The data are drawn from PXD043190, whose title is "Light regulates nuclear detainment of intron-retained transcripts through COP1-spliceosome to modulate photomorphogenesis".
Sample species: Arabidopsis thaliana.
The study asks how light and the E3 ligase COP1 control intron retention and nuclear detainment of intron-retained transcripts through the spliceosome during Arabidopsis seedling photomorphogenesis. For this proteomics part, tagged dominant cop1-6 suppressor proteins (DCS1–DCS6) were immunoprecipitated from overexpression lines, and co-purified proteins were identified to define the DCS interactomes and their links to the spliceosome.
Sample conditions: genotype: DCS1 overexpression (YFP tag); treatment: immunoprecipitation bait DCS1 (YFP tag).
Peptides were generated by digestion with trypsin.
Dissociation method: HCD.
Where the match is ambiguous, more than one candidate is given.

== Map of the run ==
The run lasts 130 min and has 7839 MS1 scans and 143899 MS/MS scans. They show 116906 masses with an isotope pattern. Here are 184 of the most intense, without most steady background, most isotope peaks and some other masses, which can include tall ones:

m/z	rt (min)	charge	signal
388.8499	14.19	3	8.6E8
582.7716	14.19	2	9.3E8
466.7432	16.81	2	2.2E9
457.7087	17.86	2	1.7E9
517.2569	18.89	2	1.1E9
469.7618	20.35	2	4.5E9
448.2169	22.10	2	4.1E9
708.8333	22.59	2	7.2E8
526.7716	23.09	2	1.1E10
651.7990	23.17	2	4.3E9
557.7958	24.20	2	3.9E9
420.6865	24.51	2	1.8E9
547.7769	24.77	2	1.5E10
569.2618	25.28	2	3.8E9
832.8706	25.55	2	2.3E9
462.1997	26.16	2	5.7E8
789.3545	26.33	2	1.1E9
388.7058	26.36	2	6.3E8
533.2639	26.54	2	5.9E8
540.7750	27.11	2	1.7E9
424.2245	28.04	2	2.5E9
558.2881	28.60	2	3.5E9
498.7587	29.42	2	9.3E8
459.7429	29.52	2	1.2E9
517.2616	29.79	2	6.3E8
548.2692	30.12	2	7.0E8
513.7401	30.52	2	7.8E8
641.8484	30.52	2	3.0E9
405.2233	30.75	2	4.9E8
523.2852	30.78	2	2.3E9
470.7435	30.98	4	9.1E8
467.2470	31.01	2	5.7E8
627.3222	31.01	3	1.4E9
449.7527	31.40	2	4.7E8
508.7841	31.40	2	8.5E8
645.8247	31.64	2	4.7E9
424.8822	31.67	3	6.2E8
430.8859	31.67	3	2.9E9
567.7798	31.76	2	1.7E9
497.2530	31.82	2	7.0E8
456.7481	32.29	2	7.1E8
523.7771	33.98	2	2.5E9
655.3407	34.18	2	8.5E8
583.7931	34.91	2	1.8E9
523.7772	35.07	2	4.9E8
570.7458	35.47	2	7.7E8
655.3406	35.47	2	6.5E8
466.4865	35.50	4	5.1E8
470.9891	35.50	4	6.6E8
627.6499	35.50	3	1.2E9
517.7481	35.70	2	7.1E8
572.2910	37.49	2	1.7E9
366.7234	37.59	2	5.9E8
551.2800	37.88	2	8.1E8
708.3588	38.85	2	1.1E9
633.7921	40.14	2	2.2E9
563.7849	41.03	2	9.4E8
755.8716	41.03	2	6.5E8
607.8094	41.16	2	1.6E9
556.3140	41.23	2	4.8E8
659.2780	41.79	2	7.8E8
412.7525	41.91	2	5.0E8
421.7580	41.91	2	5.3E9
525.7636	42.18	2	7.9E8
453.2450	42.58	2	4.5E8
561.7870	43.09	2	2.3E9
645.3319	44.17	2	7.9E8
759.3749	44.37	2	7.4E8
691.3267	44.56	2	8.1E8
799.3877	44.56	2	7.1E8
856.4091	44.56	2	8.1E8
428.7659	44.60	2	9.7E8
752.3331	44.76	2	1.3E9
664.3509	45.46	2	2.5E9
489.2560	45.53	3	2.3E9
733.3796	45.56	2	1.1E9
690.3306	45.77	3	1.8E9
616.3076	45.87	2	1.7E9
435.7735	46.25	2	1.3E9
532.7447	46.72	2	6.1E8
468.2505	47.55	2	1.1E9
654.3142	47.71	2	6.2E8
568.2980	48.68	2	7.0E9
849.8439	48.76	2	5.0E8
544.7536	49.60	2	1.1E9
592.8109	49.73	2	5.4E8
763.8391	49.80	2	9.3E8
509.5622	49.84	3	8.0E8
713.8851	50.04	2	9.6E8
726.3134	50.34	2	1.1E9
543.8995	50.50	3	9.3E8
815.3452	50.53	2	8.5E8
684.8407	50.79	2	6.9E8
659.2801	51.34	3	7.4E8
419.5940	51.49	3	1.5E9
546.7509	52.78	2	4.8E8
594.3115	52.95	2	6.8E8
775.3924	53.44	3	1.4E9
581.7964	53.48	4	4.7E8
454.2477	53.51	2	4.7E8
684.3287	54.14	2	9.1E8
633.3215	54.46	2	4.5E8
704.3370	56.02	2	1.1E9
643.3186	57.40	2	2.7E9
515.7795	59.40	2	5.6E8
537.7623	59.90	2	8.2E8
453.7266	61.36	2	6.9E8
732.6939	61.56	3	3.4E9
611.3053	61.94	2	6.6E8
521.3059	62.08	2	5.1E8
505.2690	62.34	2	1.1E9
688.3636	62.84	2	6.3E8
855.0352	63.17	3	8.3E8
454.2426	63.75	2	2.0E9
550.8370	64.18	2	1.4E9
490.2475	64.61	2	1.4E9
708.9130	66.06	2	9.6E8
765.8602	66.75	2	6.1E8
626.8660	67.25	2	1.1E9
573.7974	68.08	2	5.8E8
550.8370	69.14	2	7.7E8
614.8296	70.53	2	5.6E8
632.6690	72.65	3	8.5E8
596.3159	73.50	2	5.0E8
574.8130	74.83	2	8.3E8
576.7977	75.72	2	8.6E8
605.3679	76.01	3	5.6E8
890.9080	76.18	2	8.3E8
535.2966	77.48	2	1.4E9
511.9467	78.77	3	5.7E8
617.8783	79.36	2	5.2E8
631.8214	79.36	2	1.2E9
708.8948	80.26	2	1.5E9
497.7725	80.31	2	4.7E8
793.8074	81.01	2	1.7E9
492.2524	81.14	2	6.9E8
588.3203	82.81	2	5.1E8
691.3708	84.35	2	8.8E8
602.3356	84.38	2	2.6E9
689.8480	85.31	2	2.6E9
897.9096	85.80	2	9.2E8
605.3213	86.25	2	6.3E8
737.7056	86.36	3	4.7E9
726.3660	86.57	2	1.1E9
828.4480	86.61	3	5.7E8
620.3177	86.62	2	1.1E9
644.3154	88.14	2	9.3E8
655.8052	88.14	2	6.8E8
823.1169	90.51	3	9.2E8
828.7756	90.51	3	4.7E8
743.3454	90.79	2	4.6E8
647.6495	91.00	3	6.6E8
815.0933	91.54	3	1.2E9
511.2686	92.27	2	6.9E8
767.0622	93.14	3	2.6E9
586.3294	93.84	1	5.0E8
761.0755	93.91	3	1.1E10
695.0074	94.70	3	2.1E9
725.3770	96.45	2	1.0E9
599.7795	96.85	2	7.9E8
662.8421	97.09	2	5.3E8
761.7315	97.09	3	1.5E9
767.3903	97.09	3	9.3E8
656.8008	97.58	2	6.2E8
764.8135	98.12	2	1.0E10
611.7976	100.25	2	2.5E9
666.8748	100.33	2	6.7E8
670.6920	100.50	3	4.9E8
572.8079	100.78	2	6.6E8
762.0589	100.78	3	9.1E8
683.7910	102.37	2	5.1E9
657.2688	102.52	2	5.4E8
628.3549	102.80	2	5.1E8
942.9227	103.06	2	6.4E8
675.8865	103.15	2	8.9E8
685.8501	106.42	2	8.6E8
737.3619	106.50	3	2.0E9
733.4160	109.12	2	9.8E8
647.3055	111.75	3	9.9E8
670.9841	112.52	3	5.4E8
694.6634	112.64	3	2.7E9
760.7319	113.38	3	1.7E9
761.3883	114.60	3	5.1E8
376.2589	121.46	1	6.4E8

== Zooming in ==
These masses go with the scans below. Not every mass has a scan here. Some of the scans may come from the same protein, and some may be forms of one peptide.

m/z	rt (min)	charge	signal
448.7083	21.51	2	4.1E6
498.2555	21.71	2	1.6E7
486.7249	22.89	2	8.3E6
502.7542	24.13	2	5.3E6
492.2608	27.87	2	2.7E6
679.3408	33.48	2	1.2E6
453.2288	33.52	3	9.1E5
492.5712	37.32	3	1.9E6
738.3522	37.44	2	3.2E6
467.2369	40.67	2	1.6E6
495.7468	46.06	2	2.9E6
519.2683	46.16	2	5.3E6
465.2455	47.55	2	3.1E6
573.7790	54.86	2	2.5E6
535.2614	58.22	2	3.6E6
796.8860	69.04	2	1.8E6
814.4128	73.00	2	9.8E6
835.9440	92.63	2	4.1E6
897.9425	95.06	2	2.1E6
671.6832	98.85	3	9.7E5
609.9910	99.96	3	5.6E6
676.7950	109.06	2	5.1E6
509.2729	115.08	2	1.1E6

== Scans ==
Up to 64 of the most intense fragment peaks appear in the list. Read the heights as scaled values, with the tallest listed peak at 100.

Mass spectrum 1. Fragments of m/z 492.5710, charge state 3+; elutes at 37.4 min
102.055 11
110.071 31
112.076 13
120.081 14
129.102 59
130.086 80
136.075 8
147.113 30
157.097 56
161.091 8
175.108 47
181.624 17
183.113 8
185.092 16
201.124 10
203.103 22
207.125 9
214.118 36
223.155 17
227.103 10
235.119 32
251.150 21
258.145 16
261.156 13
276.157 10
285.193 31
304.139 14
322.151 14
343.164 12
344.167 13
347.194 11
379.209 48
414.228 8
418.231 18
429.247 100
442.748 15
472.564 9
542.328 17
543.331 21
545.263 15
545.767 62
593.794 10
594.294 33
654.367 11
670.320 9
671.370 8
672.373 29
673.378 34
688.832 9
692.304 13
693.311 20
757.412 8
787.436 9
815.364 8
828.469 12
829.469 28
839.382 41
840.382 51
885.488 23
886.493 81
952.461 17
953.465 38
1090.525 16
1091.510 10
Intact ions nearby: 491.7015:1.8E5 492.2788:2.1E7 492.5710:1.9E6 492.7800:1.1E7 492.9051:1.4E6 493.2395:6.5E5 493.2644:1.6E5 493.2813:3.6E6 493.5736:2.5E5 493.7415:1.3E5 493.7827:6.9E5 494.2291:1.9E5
Proposed peptides: {"TTSPHLFSEEAEK": "high, 99%"}
Peak labels:
y1-NH3+ 130.086
y1-H2O+ 129.102
a2+ 175.108
y7+ 839.382
Imm-H 110.071
y1+ 147.113
b2+ 203.103
y8+ 952.461
y2-H2O+ 258.145
b2-H2O+ 185.092
y9++ 545.263
Imm-F 120.081
int SPH 322.151
int SPH-H2O 304.139
y6+ 692.304
Imm-E 102.055
y3+ 347.194
y10++ 593.794
y2+ 276.157

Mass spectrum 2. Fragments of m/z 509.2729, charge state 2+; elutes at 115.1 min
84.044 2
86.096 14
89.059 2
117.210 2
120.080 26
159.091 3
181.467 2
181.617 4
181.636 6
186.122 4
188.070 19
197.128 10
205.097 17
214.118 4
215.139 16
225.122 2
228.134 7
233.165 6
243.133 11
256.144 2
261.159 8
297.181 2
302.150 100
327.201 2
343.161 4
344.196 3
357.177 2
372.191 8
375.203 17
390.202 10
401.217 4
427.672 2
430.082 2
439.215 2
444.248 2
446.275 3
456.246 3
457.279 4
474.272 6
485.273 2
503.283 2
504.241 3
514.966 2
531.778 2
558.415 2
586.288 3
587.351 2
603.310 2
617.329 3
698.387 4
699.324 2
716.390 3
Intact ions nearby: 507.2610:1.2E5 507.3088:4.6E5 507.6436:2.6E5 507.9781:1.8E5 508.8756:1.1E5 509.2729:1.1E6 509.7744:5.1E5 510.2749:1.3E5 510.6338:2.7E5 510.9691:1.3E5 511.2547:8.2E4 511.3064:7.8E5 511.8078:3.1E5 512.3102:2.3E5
Proposed peptides: {"ELFINVPW": "high, 99%"}
Peak labels:
y2+ 302.150
Imm-F 120.080
int FIN 375.203
y1+ 205.097
a2+ 215.139
Imm-L/I 86.096
b2+ 243.133
int VP 197.128
b3+ 390.202
int LF 261.159
b3-H2O+ 372.191
int IN 228.134
int LF-CO 233.165
int FINV 474.272
int NV 214.118
int NV-CO 186.122
b6-H2O+ 698.387
y3+ 401.217
b5+ 617.329
Imm-W 159.091
b6+ 716.390
int INV 327.201
b2-H2O+ 225.122
b4-H2O+ 485.273
b4+ 503.283
Imm-E-H2O 84.044

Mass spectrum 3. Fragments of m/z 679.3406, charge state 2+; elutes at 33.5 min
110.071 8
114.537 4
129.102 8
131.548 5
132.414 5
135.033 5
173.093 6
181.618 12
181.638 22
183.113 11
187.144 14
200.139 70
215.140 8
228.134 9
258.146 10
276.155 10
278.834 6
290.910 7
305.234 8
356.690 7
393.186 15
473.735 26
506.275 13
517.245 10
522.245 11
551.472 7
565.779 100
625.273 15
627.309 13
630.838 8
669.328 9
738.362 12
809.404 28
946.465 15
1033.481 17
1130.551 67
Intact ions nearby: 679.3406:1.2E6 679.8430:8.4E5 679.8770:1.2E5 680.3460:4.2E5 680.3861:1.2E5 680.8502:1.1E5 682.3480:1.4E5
Proposed peptides: {"NLPSHAIYGEEK": "high, 99%"}
Peak labels:
y10++ 565.779
a2+ 200.139
y10+ 1130.551
y7+ 809.404
y8++ 473.735
y9+ 1033.481
y5+ 625.273
int PSHA 393.186
y8+ 946.465
int PSHAI 506.275
y6+ 738.362
y2-H2O+ 258.146
y2+ 276.155
y9++ 517.245
b2+ 228.134
y1-H2O+ 129.102
Imm-H 110.071

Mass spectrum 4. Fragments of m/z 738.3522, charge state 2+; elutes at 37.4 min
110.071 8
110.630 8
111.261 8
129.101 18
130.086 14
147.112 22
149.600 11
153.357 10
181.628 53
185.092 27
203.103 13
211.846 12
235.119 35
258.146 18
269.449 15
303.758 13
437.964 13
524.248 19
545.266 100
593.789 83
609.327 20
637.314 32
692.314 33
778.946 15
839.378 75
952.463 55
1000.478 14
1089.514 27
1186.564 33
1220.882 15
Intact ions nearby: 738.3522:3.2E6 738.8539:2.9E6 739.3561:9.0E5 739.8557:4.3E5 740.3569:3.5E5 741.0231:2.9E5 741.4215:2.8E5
The same neutral mass as scan 1, at another charge and at about the same time. Shared peaks include scan 1's b2+, y1+, y6+, y7+, y8+, y9++ and y10++.
Proposed peptides: {"TTSPHLFSEEAEK": "high, 99%"}
Peak labels:
y9++ 545.266
y10++ 593.789
y7+ 839.378
y8+ 952.463
int PH 235.119
y10+ 1186.564
y6+ 692.314
y11++ 637.314
y9+ 1089.514
b2-H2O+ 185.092
y1+ 147.112
b5+ 524.248
y1-H2O+ 129.101
y2-H2O+ 258.146
y1-NH3+ 130.086
b9+ 1000.478
b2+ 203.103
Imm-H 110.071

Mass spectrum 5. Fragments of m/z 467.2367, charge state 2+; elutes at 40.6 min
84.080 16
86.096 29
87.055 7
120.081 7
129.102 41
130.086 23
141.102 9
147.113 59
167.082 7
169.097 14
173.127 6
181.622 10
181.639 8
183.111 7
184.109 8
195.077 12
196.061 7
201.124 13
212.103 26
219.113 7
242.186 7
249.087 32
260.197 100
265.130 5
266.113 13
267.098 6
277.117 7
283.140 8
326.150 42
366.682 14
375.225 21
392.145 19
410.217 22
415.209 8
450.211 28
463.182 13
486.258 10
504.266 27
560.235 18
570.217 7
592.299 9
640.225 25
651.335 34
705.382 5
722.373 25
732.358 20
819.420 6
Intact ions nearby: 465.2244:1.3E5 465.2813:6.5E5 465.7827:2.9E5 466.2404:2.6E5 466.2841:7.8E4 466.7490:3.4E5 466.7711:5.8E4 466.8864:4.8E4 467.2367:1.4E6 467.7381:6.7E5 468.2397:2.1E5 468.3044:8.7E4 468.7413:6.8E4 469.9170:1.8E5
Proposed peptides: {"NPAFEDIK": "high, 99%"}
Peak labels:
y2+ 260.197
y1+ 147.113
y1-H2O+ 129.102
y5+ 651.335
Imm-L/I 86.096
y4+ 504.266
b2+ 212.103
y6+ 722.373
y1-NH3+ 130.086
y7++ 410.217
y3+ 375.225
int FED 392.145
int PAFED 560.235
Imm-K-NH3 84.080
int PA 169.097
int AFED 463.182
b3-NH3+ 266.113
b2-NH3+ 195.077
y4-H2O+ 486.258
int PA-CO 141.102
a2+ 184.109
b3+ 283.140
y2-H2O+ 242.186
Imm-F 120.081
int FE 277.117
int AF 219.113
a1+ 87.055
y7+ 819.420
b3-H2O+ 265.130

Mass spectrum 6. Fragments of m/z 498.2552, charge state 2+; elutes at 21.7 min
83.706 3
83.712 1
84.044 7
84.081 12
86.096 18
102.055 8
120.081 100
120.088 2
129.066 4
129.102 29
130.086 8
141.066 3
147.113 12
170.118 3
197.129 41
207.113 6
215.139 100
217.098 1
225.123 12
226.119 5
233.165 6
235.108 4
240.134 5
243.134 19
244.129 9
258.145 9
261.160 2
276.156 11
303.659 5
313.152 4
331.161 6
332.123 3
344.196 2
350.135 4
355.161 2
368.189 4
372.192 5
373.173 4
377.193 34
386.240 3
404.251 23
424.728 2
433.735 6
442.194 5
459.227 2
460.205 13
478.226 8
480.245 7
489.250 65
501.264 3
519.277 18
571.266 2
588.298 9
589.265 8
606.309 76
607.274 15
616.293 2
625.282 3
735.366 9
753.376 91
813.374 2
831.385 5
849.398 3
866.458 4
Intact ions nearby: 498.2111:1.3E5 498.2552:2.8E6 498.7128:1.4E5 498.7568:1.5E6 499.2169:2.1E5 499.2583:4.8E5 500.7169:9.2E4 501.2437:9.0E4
Proposed peptides: {"ELFSDKEK": "low, 50%", "EIFSDKEK": "low, 50%"}
Mass alone cannot separate the I and L versions.
Peak labels under the best match:
Imm-F 120.081
a2+ 215.139
y6+ 753.376
y5+ 606.309
precursor-H2O++ 489.250
y6++ 377.193
y1-H2O+ 129.102
y3+ 404.251
b2+ 243.134
y4+ 519.277
Imm-L/I 86.096
int SDKE 460.205
Imm-K-NH3 84.081
y1+ 147.113
b2-H2O+ 225.123
y2+ 276.156
y5-H2O+ 588.298
y6-H2O+ 735.366
y2-H2O+ 258.145
int DK 244.129
y1-NH3+ 130.086
a1+ 102.055
int FSDK 478.226
Imm-E-H2O 84.044
y7++ 433.735
int SDK 331.161
int FS-CO 207.113
int LF-CO 233.165
b3-H2O+ 372.192
b7-H2O+ 831.385
y5++ 303.659
int FSD 350.135
y7+ 866.458
y6-H2O++ 368.189
int FS 235.108
int SDK-H2O 313.152
int DKE 373.173
y3-H2O+ 386.240
b7+ 849.398
y4-H2O+ 501.264
int FSD-H2O 332.123
int DKE-H2O 355.161
int LF 261.160
b4-H2O+ 459.227
y7-H2O++ 424.728
int FS-H2O 217.098

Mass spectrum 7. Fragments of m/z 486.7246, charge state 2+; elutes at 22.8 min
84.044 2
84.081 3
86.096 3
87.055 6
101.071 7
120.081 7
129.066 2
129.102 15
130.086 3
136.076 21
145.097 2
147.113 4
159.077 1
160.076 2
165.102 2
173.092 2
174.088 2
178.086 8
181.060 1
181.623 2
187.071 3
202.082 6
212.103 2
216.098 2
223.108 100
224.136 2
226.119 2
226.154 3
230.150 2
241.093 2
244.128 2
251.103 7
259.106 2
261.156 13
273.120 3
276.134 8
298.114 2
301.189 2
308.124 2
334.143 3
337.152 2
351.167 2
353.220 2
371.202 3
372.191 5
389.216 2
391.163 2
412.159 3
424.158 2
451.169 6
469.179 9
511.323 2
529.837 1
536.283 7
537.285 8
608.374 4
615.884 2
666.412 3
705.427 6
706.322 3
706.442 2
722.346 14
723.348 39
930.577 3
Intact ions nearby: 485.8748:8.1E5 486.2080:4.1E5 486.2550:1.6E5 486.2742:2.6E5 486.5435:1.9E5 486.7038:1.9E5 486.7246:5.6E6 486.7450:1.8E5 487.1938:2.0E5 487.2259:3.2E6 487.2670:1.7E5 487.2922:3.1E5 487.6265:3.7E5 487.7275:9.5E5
Proposed peptides: {"SYGEFQNK": "high, 99%"}
Peak labels:
a2+ 223.108
Imm-Y 136.076
y1-H2O+ 129.102
y6+ 722.346
y2+ 261.156
int FQ 276.134
Imm-Q 101.071
y4+ 536.283
b2+ 251.103
Imm-F 120.081
Imm-N 87.055
y3-NH3+ 372.191
y1+ 147.113
y3-H2O+ 371.202
int GEF 334.143
int GE 187.071
y1-NH3+ 130.086
Imm-K-NH3 84.081
y2-NH3+ 244.128
b3+ 308.124
y3+ 389.216
Imm-E-H2O 84.044
int GE-CO 159.077

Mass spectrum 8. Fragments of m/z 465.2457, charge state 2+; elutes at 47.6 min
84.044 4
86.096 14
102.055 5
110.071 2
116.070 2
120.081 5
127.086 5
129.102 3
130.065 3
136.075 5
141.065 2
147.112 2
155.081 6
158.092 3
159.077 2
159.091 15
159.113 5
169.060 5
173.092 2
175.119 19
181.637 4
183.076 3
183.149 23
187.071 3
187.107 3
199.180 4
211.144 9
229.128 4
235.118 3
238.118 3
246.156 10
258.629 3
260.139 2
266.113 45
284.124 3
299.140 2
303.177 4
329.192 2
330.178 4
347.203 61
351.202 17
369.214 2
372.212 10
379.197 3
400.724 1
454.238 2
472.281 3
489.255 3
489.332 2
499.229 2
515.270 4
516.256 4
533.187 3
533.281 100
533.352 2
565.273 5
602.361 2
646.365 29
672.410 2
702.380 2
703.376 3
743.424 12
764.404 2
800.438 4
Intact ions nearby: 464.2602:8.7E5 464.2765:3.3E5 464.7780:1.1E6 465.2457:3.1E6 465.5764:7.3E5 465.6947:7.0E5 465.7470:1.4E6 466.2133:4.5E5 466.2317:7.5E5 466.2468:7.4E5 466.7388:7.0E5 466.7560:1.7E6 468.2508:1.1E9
Proposed peptides: {"EGPLWTAR": "high, 99%"}
Peak labels:
y4+ 533.281
y3+ 347.203
b3-H2O+ 266.113
y5+ 646.365
int PL-CO 183.149
y1+ 175.119
Imm-W 159.091
Imm-L/I 86.096
y6+ 743.424
y2+ 246.156
y6++ 372.212
int PL 211.144
int GP 155.081
b5-H2O+ 565.273
a1+ 102.055
int GP-CO 127.086
b2-H2O+ 169.060
y7+ 800.438
y4-H2O+ 515.270
Imm-E-H2O 84.044
y3-NH3+ 330.178
y4-NH3+ 516.256
y2-NH3+ 229.128
b3+ 284.124
b2+ 187.071
y4-NH3++ 258.629
y1-NH3+ 158.092
b4-H2O+ 379.197
a2+ 159.077
y3-H2O+ 329.192
int TA 173.092
y7++ 400.724

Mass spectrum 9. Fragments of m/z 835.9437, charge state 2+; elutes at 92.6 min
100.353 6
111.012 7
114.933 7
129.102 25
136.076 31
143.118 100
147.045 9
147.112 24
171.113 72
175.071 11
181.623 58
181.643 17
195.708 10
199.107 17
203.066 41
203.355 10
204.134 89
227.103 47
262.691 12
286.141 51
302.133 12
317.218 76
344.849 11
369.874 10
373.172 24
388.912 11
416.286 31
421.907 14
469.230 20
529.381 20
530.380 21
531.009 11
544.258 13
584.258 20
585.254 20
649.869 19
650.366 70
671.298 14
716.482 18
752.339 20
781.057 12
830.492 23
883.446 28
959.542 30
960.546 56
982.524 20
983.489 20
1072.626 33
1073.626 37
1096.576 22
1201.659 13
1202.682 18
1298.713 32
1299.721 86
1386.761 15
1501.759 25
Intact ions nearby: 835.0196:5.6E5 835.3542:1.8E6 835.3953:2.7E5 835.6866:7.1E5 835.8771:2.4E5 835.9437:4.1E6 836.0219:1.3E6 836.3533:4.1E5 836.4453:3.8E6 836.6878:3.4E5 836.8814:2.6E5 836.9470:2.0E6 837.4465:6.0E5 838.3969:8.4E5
Proposed peptides: {"AVDSPELEDSVLVIGK": "high, 99%"}
Peak labels:
a2+ 143.118
y2+ 204.134
y3+ 317.218
b2+ 171.113
b3+ 286.141
int PE 227.103
int DS 203.066
y10+ M+1 1073.626
y10+ 1072.626
y12+ 1298.713
y4+ 416.286
y9+ 959.542
y1-H2O+ 129.102
y1+ 147.112
b4+ 373.172
y8+ 830.492
int PELE 469.230
y5+ 529.381
int PELED 584.258
y12++ 649.869
int PE-CO 199.107
y11+ 1201.659
int VDS 302.133
int DS-CO 175.071

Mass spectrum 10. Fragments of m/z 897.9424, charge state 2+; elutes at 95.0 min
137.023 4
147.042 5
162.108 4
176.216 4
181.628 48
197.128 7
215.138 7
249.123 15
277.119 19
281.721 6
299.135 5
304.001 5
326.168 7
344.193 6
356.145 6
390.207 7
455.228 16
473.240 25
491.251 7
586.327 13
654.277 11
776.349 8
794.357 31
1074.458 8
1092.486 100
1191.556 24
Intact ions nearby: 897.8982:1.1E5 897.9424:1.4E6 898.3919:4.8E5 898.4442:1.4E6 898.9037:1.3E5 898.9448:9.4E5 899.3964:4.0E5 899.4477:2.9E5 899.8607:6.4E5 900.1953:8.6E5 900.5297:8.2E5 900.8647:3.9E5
Proposed peptides: {"EFLTLVPSNPEEYEK": "fairly high, 90%"}
Peak labels:
y9+ 1092.486
y6+ 794.357
b4-H2O+ 473.240
y10+ 1191.556
b2+ 277.119
a2+ 249.123
b5-H2O+ 586.327
int PSNPEE 654.277
y6-H2O+ 776.349
b4+ 491.251
int LT 215.138
b3+ 390.207
int VP 197.128
int PEE 356.145
int PSN 299.135

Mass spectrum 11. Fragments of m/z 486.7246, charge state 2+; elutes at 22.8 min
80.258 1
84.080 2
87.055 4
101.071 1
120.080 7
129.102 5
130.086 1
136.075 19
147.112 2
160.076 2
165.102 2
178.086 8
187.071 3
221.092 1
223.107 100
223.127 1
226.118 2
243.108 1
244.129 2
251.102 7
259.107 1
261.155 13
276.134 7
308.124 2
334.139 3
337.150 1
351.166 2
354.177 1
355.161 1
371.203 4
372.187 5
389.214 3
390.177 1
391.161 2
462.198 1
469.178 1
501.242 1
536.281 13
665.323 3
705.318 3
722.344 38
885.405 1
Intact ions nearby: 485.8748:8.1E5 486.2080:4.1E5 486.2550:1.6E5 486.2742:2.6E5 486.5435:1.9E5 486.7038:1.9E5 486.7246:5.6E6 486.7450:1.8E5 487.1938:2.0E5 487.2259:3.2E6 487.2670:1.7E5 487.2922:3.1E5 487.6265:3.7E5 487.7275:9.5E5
The same precursor as scan 7 and at about the same time. Shared peaks include scan 7's b2+, b3+, y1+, y2+, y3+, y4+ and y6+.
Proposed peptides: {"SYGEFQNK": "high, 99%"}
Peak labels:
a2+ 223.107
y6+ 722.344
Imm-Y 136.075
y2+ 261.155
y4+ 536.281
Imm-F 120.080
b2+ 251.102
int FQ 276.134
y1-H2O+ 129.102
y3-NH3+ 372.187
y3-H2O+ 371.203
Imm-N 87.055
y5+ 665.323
y3+ 389.214
int GEF 334.139
y6-NH3+ 705.318
int GE 187.071
y2-NH3+ 244.129
b3+ 308.124
y1+ 147.112
Imm-K-NH3 84.080
int YG 221.092
Imm-Q 101.071
int GEFQ 462.198
int FQN 390.177
y1-NH3+ 130.086
int QN 243.108
y7+ 885.405

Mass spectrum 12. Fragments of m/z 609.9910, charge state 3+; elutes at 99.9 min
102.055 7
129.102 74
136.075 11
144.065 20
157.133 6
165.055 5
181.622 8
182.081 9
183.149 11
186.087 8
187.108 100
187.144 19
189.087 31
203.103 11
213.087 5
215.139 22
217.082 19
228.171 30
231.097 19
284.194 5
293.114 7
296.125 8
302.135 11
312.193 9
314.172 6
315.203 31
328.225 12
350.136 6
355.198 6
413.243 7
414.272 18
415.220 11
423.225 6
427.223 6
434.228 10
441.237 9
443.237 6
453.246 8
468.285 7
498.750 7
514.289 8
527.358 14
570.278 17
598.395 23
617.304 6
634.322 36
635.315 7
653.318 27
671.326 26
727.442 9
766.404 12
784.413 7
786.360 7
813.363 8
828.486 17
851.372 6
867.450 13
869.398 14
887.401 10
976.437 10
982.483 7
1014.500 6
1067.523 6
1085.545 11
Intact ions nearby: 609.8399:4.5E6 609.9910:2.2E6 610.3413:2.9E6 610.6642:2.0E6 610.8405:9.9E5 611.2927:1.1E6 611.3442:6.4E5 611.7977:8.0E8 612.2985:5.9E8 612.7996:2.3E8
Proposed peptides: {"DTPLTEETITEAIVKPA": "high, 99%"}
Peak labels:
y2+ 187.108
y3+ 315.203
a2+ 189.087
int PLTEET 671.326
y6+ 598.395
b2+ 217.082
y4+ 414.272
y8+ 828.486
int PLTEE 570.278
b8-H2O+ 869.398
y5+ 527.358
int ITEA 415.220
int TEA 302.135
b8+ 887.401
y7+ 727.442
int TPL 312.193
int PLTE 441.237
b3-H2O+ 296.125
Imm-E 102.055
b7+ 786.360
b9-H2O+ 982.483
int TPLT 413.243
b4+ 427.223
int EAI 314.172

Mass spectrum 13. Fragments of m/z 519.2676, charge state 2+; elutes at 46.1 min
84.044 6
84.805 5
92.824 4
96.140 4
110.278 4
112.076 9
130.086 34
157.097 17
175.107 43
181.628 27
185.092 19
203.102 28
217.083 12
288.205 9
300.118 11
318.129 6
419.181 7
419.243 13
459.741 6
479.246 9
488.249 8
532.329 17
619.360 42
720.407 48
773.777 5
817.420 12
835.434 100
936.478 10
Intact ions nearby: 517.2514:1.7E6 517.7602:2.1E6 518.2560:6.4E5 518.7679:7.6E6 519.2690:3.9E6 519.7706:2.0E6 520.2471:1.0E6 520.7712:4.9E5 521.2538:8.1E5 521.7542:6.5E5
Proposed peptides: {"TTDTSLMLR": "high, 99%"}
Peak labels:
y7+ 835.434
y6+ 720.407
a2+ 175.107
y5+ 619.360
b2+ 203.102
b2-H2O+ 185.092
y4+ 532.329
y3+ 419.243
y7-H2O+ 817.420
int TD 217.083
b3-H2O+ 300.118
y8+ 936.478
y2+ 288.205
b4+ 419.181
b3+ 318.129
y8-H2O++ 459.741

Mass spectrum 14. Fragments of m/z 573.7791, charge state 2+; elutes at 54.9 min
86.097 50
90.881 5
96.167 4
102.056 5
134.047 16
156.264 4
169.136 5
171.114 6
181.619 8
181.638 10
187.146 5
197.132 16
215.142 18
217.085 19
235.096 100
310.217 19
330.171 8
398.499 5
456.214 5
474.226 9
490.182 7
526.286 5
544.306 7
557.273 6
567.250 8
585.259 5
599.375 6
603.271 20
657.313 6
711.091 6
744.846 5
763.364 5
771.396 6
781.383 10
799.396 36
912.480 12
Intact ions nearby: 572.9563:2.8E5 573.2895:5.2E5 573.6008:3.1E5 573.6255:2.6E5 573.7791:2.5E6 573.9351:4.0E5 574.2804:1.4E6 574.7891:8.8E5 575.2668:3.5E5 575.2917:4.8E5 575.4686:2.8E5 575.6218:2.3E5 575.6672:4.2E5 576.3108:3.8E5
Proposed peptides: {"IGSTDEPVITD": "high, 99%"}
Peak labels:
y2+ 235.096
Imm-L/I 86.097
b8+ 799.396
b6+ 603.271
int PVI 310.217
y2-H2O+ 217.085
int IT 215.142
y1+ 134.047
int PV 197.132
b9+ 912.480
b8-H2O+ 781.383
b5+ 474.226
y3-H2O+ 330.171
y5+ 544.306
b2+ 171.114
a8+ 771.396
int IT-CO 187.146
int PV-CO 169.136
b6-H2O+ 585.259
Imm-E 102.056
b5-H2O+ 456.214

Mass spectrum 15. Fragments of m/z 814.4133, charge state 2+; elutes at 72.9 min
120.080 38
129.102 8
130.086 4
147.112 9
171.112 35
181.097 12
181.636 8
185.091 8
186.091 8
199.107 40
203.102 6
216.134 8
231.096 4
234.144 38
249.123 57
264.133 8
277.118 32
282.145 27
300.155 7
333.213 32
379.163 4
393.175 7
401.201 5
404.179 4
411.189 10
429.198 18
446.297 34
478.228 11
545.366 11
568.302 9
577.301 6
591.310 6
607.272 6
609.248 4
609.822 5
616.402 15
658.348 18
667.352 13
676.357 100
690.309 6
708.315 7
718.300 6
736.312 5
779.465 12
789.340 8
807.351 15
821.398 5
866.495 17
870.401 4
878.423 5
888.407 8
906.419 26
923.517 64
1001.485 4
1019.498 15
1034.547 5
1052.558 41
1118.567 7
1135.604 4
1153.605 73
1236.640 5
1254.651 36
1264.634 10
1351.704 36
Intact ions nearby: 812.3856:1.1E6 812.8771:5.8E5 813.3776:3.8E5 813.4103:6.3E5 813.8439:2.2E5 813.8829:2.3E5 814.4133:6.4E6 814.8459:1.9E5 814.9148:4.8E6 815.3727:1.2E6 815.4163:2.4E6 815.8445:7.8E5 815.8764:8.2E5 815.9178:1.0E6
Proposed peptides: {"FEPTTEGSYAVIVSK": "high, 99%"}
Peak labels:
y13++ 676.357
y11+ 1153.605
y9+ 923.517
a2+ 249.123
y10+ 1052.558
int PT 199.107
y2+ 234.144
Imm-F 120.080
y12+ 1254.651
y13+ 1351.704
int AV 171.112
y4+ 446.297
y3+ 333.213
b2+ 277.118
int PTT-H2O 282.145
int EPTT 429.198
y8+ 866.495
y6+ 616.402
y13-H2O++ 667.352
int PT-H2O 181.097
y7+ 779.465
y5+ 545.366
y1+ 147.112
y11-H2O++ 568.302
y2-H2O+ 216.134
y1-H2O+ 129.102
int TT-H2O 185.091
int PTT 300.155
int TT 203.102
y12-H2O+ 1236.640
y10-H2O+ 1034.547
y11-H2O+ 1135.604
y1-NH3+ 130.086
int TE 231.096
int GSYA 379.163

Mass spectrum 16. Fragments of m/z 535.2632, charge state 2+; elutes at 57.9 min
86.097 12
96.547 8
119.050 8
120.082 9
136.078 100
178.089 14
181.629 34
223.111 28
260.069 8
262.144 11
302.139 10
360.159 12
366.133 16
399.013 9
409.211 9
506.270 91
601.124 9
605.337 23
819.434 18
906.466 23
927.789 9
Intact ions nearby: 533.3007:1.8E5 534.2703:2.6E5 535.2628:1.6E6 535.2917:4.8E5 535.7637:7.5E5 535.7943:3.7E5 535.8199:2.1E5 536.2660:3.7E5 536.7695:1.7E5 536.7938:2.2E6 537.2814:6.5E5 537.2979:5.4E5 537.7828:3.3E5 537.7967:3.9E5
Proposed peptides: {"YSDVVPFDK": "high, 99%"}
Peak labels:
Imm-Y 136.078
y4+ 506.270
a2+ 223.111
y5+ 605.337
y8+ 906.466
y7+ 819.434
b3+ 366.133
int PFD 360.159
y2+ 262.144
int SDV 302.139
y3+ 409.211
Imm-F 120.082

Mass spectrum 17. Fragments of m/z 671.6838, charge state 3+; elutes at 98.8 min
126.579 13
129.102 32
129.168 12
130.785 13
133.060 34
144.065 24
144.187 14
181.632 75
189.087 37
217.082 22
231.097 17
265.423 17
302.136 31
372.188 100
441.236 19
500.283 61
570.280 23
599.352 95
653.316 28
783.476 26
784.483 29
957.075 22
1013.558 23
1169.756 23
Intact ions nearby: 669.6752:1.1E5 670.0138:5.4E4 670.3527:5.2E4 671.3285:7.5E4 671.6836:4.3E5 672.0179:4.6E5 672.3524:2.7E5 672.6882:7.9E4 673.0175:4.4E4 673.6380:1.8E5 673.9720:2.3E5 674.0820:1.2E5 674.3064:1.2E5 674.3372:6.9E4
Against scan 12, the neutral mass is about 185.08 Da heavier. The peaks in common include that scan's b2+. Shifted by that mass: scan 12's y2+ to 372.188 (y4+ here), y3+ to 500.283 (y5+ here), y4+ to 599.352 (y6+ here), y6+ to 783.476 (y8+ here), y8+ to 1013.558 (y10+ here).
Proposed peptides: {"DTPLTEETITEAIVKPAAN": "fairly high, 90%"}
Peak labels:
y4+ 372.188
y6+ 599.352
y5+ 500.283
a2+ 189.087
y1+ 133.060
int TEA 302.136
y8+ 783.476
y10+ 1013.558
int PLTEE 570.280
b2+ 217.082
int PLTE 441.236
int TE 231.097

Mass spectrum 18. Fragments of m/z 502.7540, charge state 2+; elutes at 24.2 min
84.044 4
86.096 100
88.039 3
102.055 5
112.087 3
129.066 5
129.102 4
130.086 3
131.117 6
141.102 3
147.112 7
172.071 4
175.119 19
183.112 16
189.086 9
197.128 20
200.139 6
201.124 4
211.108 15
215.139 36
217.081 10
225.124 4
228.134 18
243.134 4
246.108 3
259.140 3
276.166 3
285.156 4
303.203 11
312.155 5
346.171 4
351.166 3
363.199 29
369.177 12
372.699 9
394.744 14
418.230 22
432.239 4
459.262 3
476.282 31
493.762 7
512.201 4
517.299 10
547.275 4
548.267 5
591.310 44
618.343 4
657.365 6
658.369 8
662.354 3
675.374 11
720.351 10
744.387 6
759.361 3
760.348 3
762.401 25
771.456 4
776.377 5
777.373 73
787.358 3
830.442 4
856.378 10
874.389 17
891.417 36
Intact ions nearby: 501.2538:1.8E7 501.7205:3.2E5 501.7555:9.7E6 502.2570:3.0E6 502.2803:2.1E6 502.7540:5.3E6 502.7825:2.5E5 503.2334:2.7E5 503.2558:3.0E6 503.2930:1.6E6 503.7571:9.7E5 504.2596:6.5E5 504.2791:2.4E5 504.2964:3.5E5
Proposed peptides: {"LNGEDISTR": "high, 99%"}
Peak labels:
Imm-L/I 86.096
y7+ 777.373
y5+ 591.310
y8+ 891.417
y4+ 476.282
y3+ 363.199
y1+ 175.119
b2+ 228.134
y8-NH3+ 874.389
int IS-H2O 183.112
b2-NH3+ 211.108
y6+ 720.351
int ST 189.086
a2+ 200.139
Imm-E 102.055
b3+ 285.156
Imm-E-H2O 84.044
b5-NH3+ 512.201
y3-NH3+ 346.171
int NG 172.071
int IS 201.124
y7-H2O+ 759.361
Imm-R-NH3 112.087
Imm-D 88.039
y2-NH3+ 259.140
y2+ 276.166
y7-NH3+ 760.348

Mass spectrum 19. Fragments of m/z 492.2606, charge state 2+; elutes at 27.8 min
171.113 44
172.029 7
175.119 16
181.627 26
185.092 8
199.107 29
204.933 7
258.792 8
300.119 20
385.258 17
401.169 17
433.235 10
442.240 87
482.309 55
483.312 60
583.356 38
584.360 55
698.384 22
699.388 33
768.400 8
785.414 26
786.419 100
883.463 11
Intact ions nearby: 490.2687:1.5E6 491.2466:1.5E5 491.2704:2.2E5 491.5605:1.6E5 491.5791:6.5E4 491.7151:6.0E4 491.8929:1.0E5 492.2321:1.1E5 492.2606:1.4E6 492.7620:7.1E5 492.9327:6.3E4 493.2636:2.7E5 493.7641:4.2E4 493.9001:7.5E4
Proposed peptides: {"TPSDTPPLR": "high, 99%"}
Peak labels:
y4+ 482.309
a2+ 171.113
y5+ 583.356
b2+ 199.107
y7+ 785.414
y6+ 698.384
int PSD 300.119
y3+ 385.258
b4+ 401.169
y1+ 175.119

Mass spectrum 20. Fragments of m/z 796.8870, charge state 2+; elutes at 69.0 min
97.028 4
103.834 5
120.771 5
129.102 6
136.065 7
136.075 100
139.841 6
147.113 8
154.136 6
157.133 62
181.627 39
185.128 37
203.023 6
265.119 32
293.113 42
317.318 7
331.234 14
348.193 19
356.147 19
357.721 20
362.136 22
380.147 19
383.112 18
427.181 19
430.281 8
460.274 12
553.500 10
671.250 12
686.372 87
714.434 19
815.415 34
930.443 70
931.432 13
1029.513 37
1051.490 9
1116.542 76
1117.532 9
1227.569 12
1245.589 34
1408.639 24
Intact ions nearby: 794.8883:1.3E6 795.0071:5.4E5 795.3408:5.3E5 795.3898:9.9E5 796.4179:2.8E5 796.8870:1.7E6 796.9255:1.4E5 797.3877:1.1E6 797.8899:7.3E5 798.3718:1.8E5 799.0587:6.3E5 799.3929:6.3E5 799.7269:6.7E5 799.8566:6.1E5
Proposed peptides: {"AIYESVDEPEEALK": "high, 99%"}
Peak labels:
Imm-Y 136.075
y6+ 686.372
y10+ 1116.542
y8+ 930.443
a2+ 157.133
int YE 293.113
y9+ 1029.513
b2+ 185.128
y11+ 1245.589
y7+ 815.415
int YE-CO 265.119
y12+ 1408.639
int YES-H2O 362.136
int YES 380.147
b3+ 348.193
int EPE 356.147
int PEEA 427.181
y3+ 331.234
y4+ 460.274
y11-H2O+ 1227.569
y1+ 147.113
y1-H2O+ 129.102

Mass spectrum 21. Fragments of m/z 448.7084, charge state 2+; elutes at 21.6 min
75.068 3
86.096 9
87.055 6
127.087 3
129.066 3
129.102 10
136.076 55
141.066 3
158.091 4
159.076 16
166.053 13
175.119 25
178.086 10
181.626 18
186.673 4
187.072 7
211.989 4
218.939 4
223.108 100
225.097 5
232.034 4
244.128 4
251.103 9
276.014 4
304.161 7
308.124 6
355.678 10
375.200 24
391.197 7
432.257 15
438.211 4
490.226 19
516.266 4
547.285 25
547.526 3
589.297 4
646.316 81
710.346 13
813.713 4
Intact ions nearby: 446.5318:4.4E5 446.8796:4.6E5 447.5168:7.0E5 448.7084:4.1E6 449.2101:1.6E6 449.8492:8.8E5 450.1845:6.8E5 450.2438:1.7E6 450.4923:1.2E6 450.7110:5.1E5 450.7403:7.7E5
Proposed peptides: {"SYGVDAER": "high, 99%"}
Peak labels:
a2+ 223.108
y6+ 646.316
Imm-Y 136.076
y1+ 175.119
y3+ 375.200
y4+ 490.226
int DA-CO 159.076
b2+ 251.103
int DA 187.072
y2+ 304.161
b3+ 308.124
y5+ 589.297
y1-NH3+ 158.091

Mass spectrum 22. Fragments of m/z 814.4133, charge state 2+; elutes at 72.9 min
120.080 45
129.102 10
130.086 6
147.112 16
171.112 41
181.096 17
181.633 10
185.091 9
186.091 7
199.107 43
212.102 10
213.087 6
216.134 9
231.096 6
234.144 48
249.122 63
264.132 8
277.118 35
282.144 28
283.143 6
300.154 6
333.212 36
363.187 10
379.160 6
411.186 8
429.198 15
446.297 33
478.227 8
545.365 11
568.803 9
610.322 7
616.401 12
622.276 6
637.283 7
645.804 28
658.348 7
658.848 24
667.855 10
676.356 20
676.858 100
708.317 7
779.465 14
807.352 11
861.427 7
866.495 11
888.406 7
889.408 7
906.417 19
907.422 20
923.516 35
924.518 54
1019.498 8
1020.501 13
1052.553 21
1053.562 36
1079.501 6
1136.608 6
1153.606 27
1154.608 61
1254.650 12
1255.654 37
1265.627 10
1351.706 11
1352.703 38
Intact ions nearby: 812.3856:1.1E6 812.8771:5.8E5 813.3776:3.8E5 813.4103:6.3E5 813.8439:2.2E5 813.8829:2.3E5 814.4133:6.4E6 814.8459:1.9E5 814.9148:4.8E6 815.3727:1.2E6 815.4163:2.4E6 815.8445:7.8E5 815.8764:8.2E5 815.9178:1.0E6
Same precursor as scan 15 and at about the same time. Shared peaks include that scan's y7+, y8+, y9+, y10+, y11+, y12+, y13+ and y13++.
Proposed peptides: {"FEPTTEGSYAVIVSK": "high, 99%"}
Peak labels:
a2+ 249.122
y2+ 234.144
Imm-F 120.080
y3+ 333.212
y9+ 923.516
b2+ 277.118
y4+ 446.297
int PTT-H2O 282.144
y11+ 1153.606
y10+ 1052.553
y13++ 676.356
y1+ 147.112
int EPTT 429.198
y7+ 779.465
y6+ 616.401
y12+ 1254.650
y8+ 866.495
y5+ 545.365
y13+ 1351.706
y1-H2O+ 129.102
y2-H2O+ 216.134
int PTT 300.154
y1-NH3+ 130.086
int GSYA 379.160

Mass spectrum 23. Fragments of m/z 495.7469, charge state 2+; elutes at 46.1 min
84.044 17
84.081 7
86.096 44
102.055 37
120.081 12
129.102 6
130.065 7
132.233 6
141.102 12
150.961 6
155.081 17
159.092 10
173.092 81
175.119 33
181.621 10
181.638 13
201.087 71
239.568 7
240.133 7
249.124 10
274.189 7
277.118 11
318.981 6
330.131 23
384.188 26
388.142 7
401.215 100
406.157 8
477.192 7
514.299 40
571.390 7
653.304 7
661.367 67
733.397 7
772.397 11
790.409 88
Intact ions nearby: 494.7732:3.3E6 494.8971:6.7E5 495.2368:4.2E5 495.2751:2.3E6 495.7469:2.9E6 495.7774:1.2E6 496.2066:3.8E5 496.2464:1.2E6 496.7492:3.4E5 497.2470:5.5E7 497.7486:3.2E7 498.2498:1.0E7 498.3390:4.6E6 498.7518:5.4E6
Proposed peptides: {"AEEFLPER": "high, 99%"}
Peak labels:
y3+ 401.215
y6+ 790.409
a2+ 173.092
b2+ 201.087
y5+ 661.367
Imm-L/I 86.096
y4+ 514.299
Imm-E 102.055
y1+ 175.119
y3-NH3+ 384.188
b3+ 330.131
Imm-E-H2O 84.044
Imm-F 120.081
y6-H2O+ 772.397
int EF 277.118
int EF-CO 249.124

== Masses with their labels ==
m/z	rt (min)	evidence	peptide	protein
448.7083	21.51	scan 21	SYGVDAER	CYP26-2
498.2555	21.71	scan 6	ELFSDKEK (I or L uncertain)	PATL1 (or a close relative)
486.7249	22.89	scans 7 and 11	SYGEFQNK	PATL1 (or a close relative)
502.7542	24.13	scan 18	LNGEDISTR	HISN7
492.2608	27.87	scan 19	TPSDTPPLR	KLCR1
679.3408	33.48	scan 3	NLPSHAIYGEEK	HISN7
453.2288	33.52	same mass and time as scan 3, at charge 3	NLPSHAIYGEEK	HISN7
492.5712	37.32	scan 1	TTSPHLFSEEAEK	HISN7
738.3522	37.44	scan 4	TTSPHLFSEEAEK	HISN7
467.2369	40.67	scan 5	NPAFEDIK	CYP97C1
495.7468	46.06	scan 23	AEEFLPER	CYP97C1
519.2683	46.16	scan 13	TTDTSLMLR	PTP1
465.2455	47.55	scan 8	EGPLWTAR	CYP97C1
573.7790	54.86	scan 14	IGSTDEPVITD	PATL1
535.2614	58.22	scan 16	YSDVVPFDK	PTP1
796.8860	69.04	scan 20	AIYESVDEPEEALK	KLCR1
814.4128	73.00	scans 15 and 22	FEPTTEGSYAVIVSK	PATL1
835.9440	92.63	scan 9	AVDSPELEDSVLVIGK	CYP26-2
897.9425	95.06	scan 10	EFLTLVPSNPEEYEK	SSU1
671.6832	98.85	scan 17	DTPLTEETITEAIVKPAAN	PATL1
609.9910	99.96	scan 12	DTPLTEETITEAIVKPA	PATL1
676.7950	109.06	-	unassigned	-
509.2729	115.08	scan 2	ELFINVPW	PATL1 (or a close relative)

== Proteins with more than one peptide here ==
- Scans 1, 3, 4 and 18: 3 peptides of Bifunctional phosphatase IMPL2, chloroplastic (HISN7, Q6NPM8). These scans cover residues 138-149, 216-224 and 236-248 of its 346 residues.
- Scans 2, 6, 7, 11, 12, 14, 15, 17 and 22: 7 peptides of Patellin-1 (PATL1, Q56WK6). These scans cover residues 322-337, 406-413, 466-484, 514-528 and 532-542 of its 573 residues. 3 of the peptides could also come from a close relative.
- Scans 5, 8 and 23: 3 peptides of Carotene epsilon-monooxygenase, chloroplastic (CYP97C1, Q6TBX7). These scans cover residues 161-168, 385-392 and 453-460 of its 539 residues.
- Scans 9 and 21: 2 peptides of Peptidyl-prolyl cis-trans isomerase CYP26-2, chloroplastic (CYP26-2, F4HTT6). These scans cover residues 156-163 and 238-253 of its 317 residues.
- Scans 13 and 16: 2 peptides of Protein-tyrosine-phosphatase PTP1 (PTP1, O82656). These scans cover residues 93-101 and 200-208 of its 340 residues.
- Scans 19 and 20: 2 peptides of Protein KINESIN LIGHT CHAIN-RELATED 1 (KLCR1, O81629). These scans cover residues 12-20 and 400-413 of its 609 residues.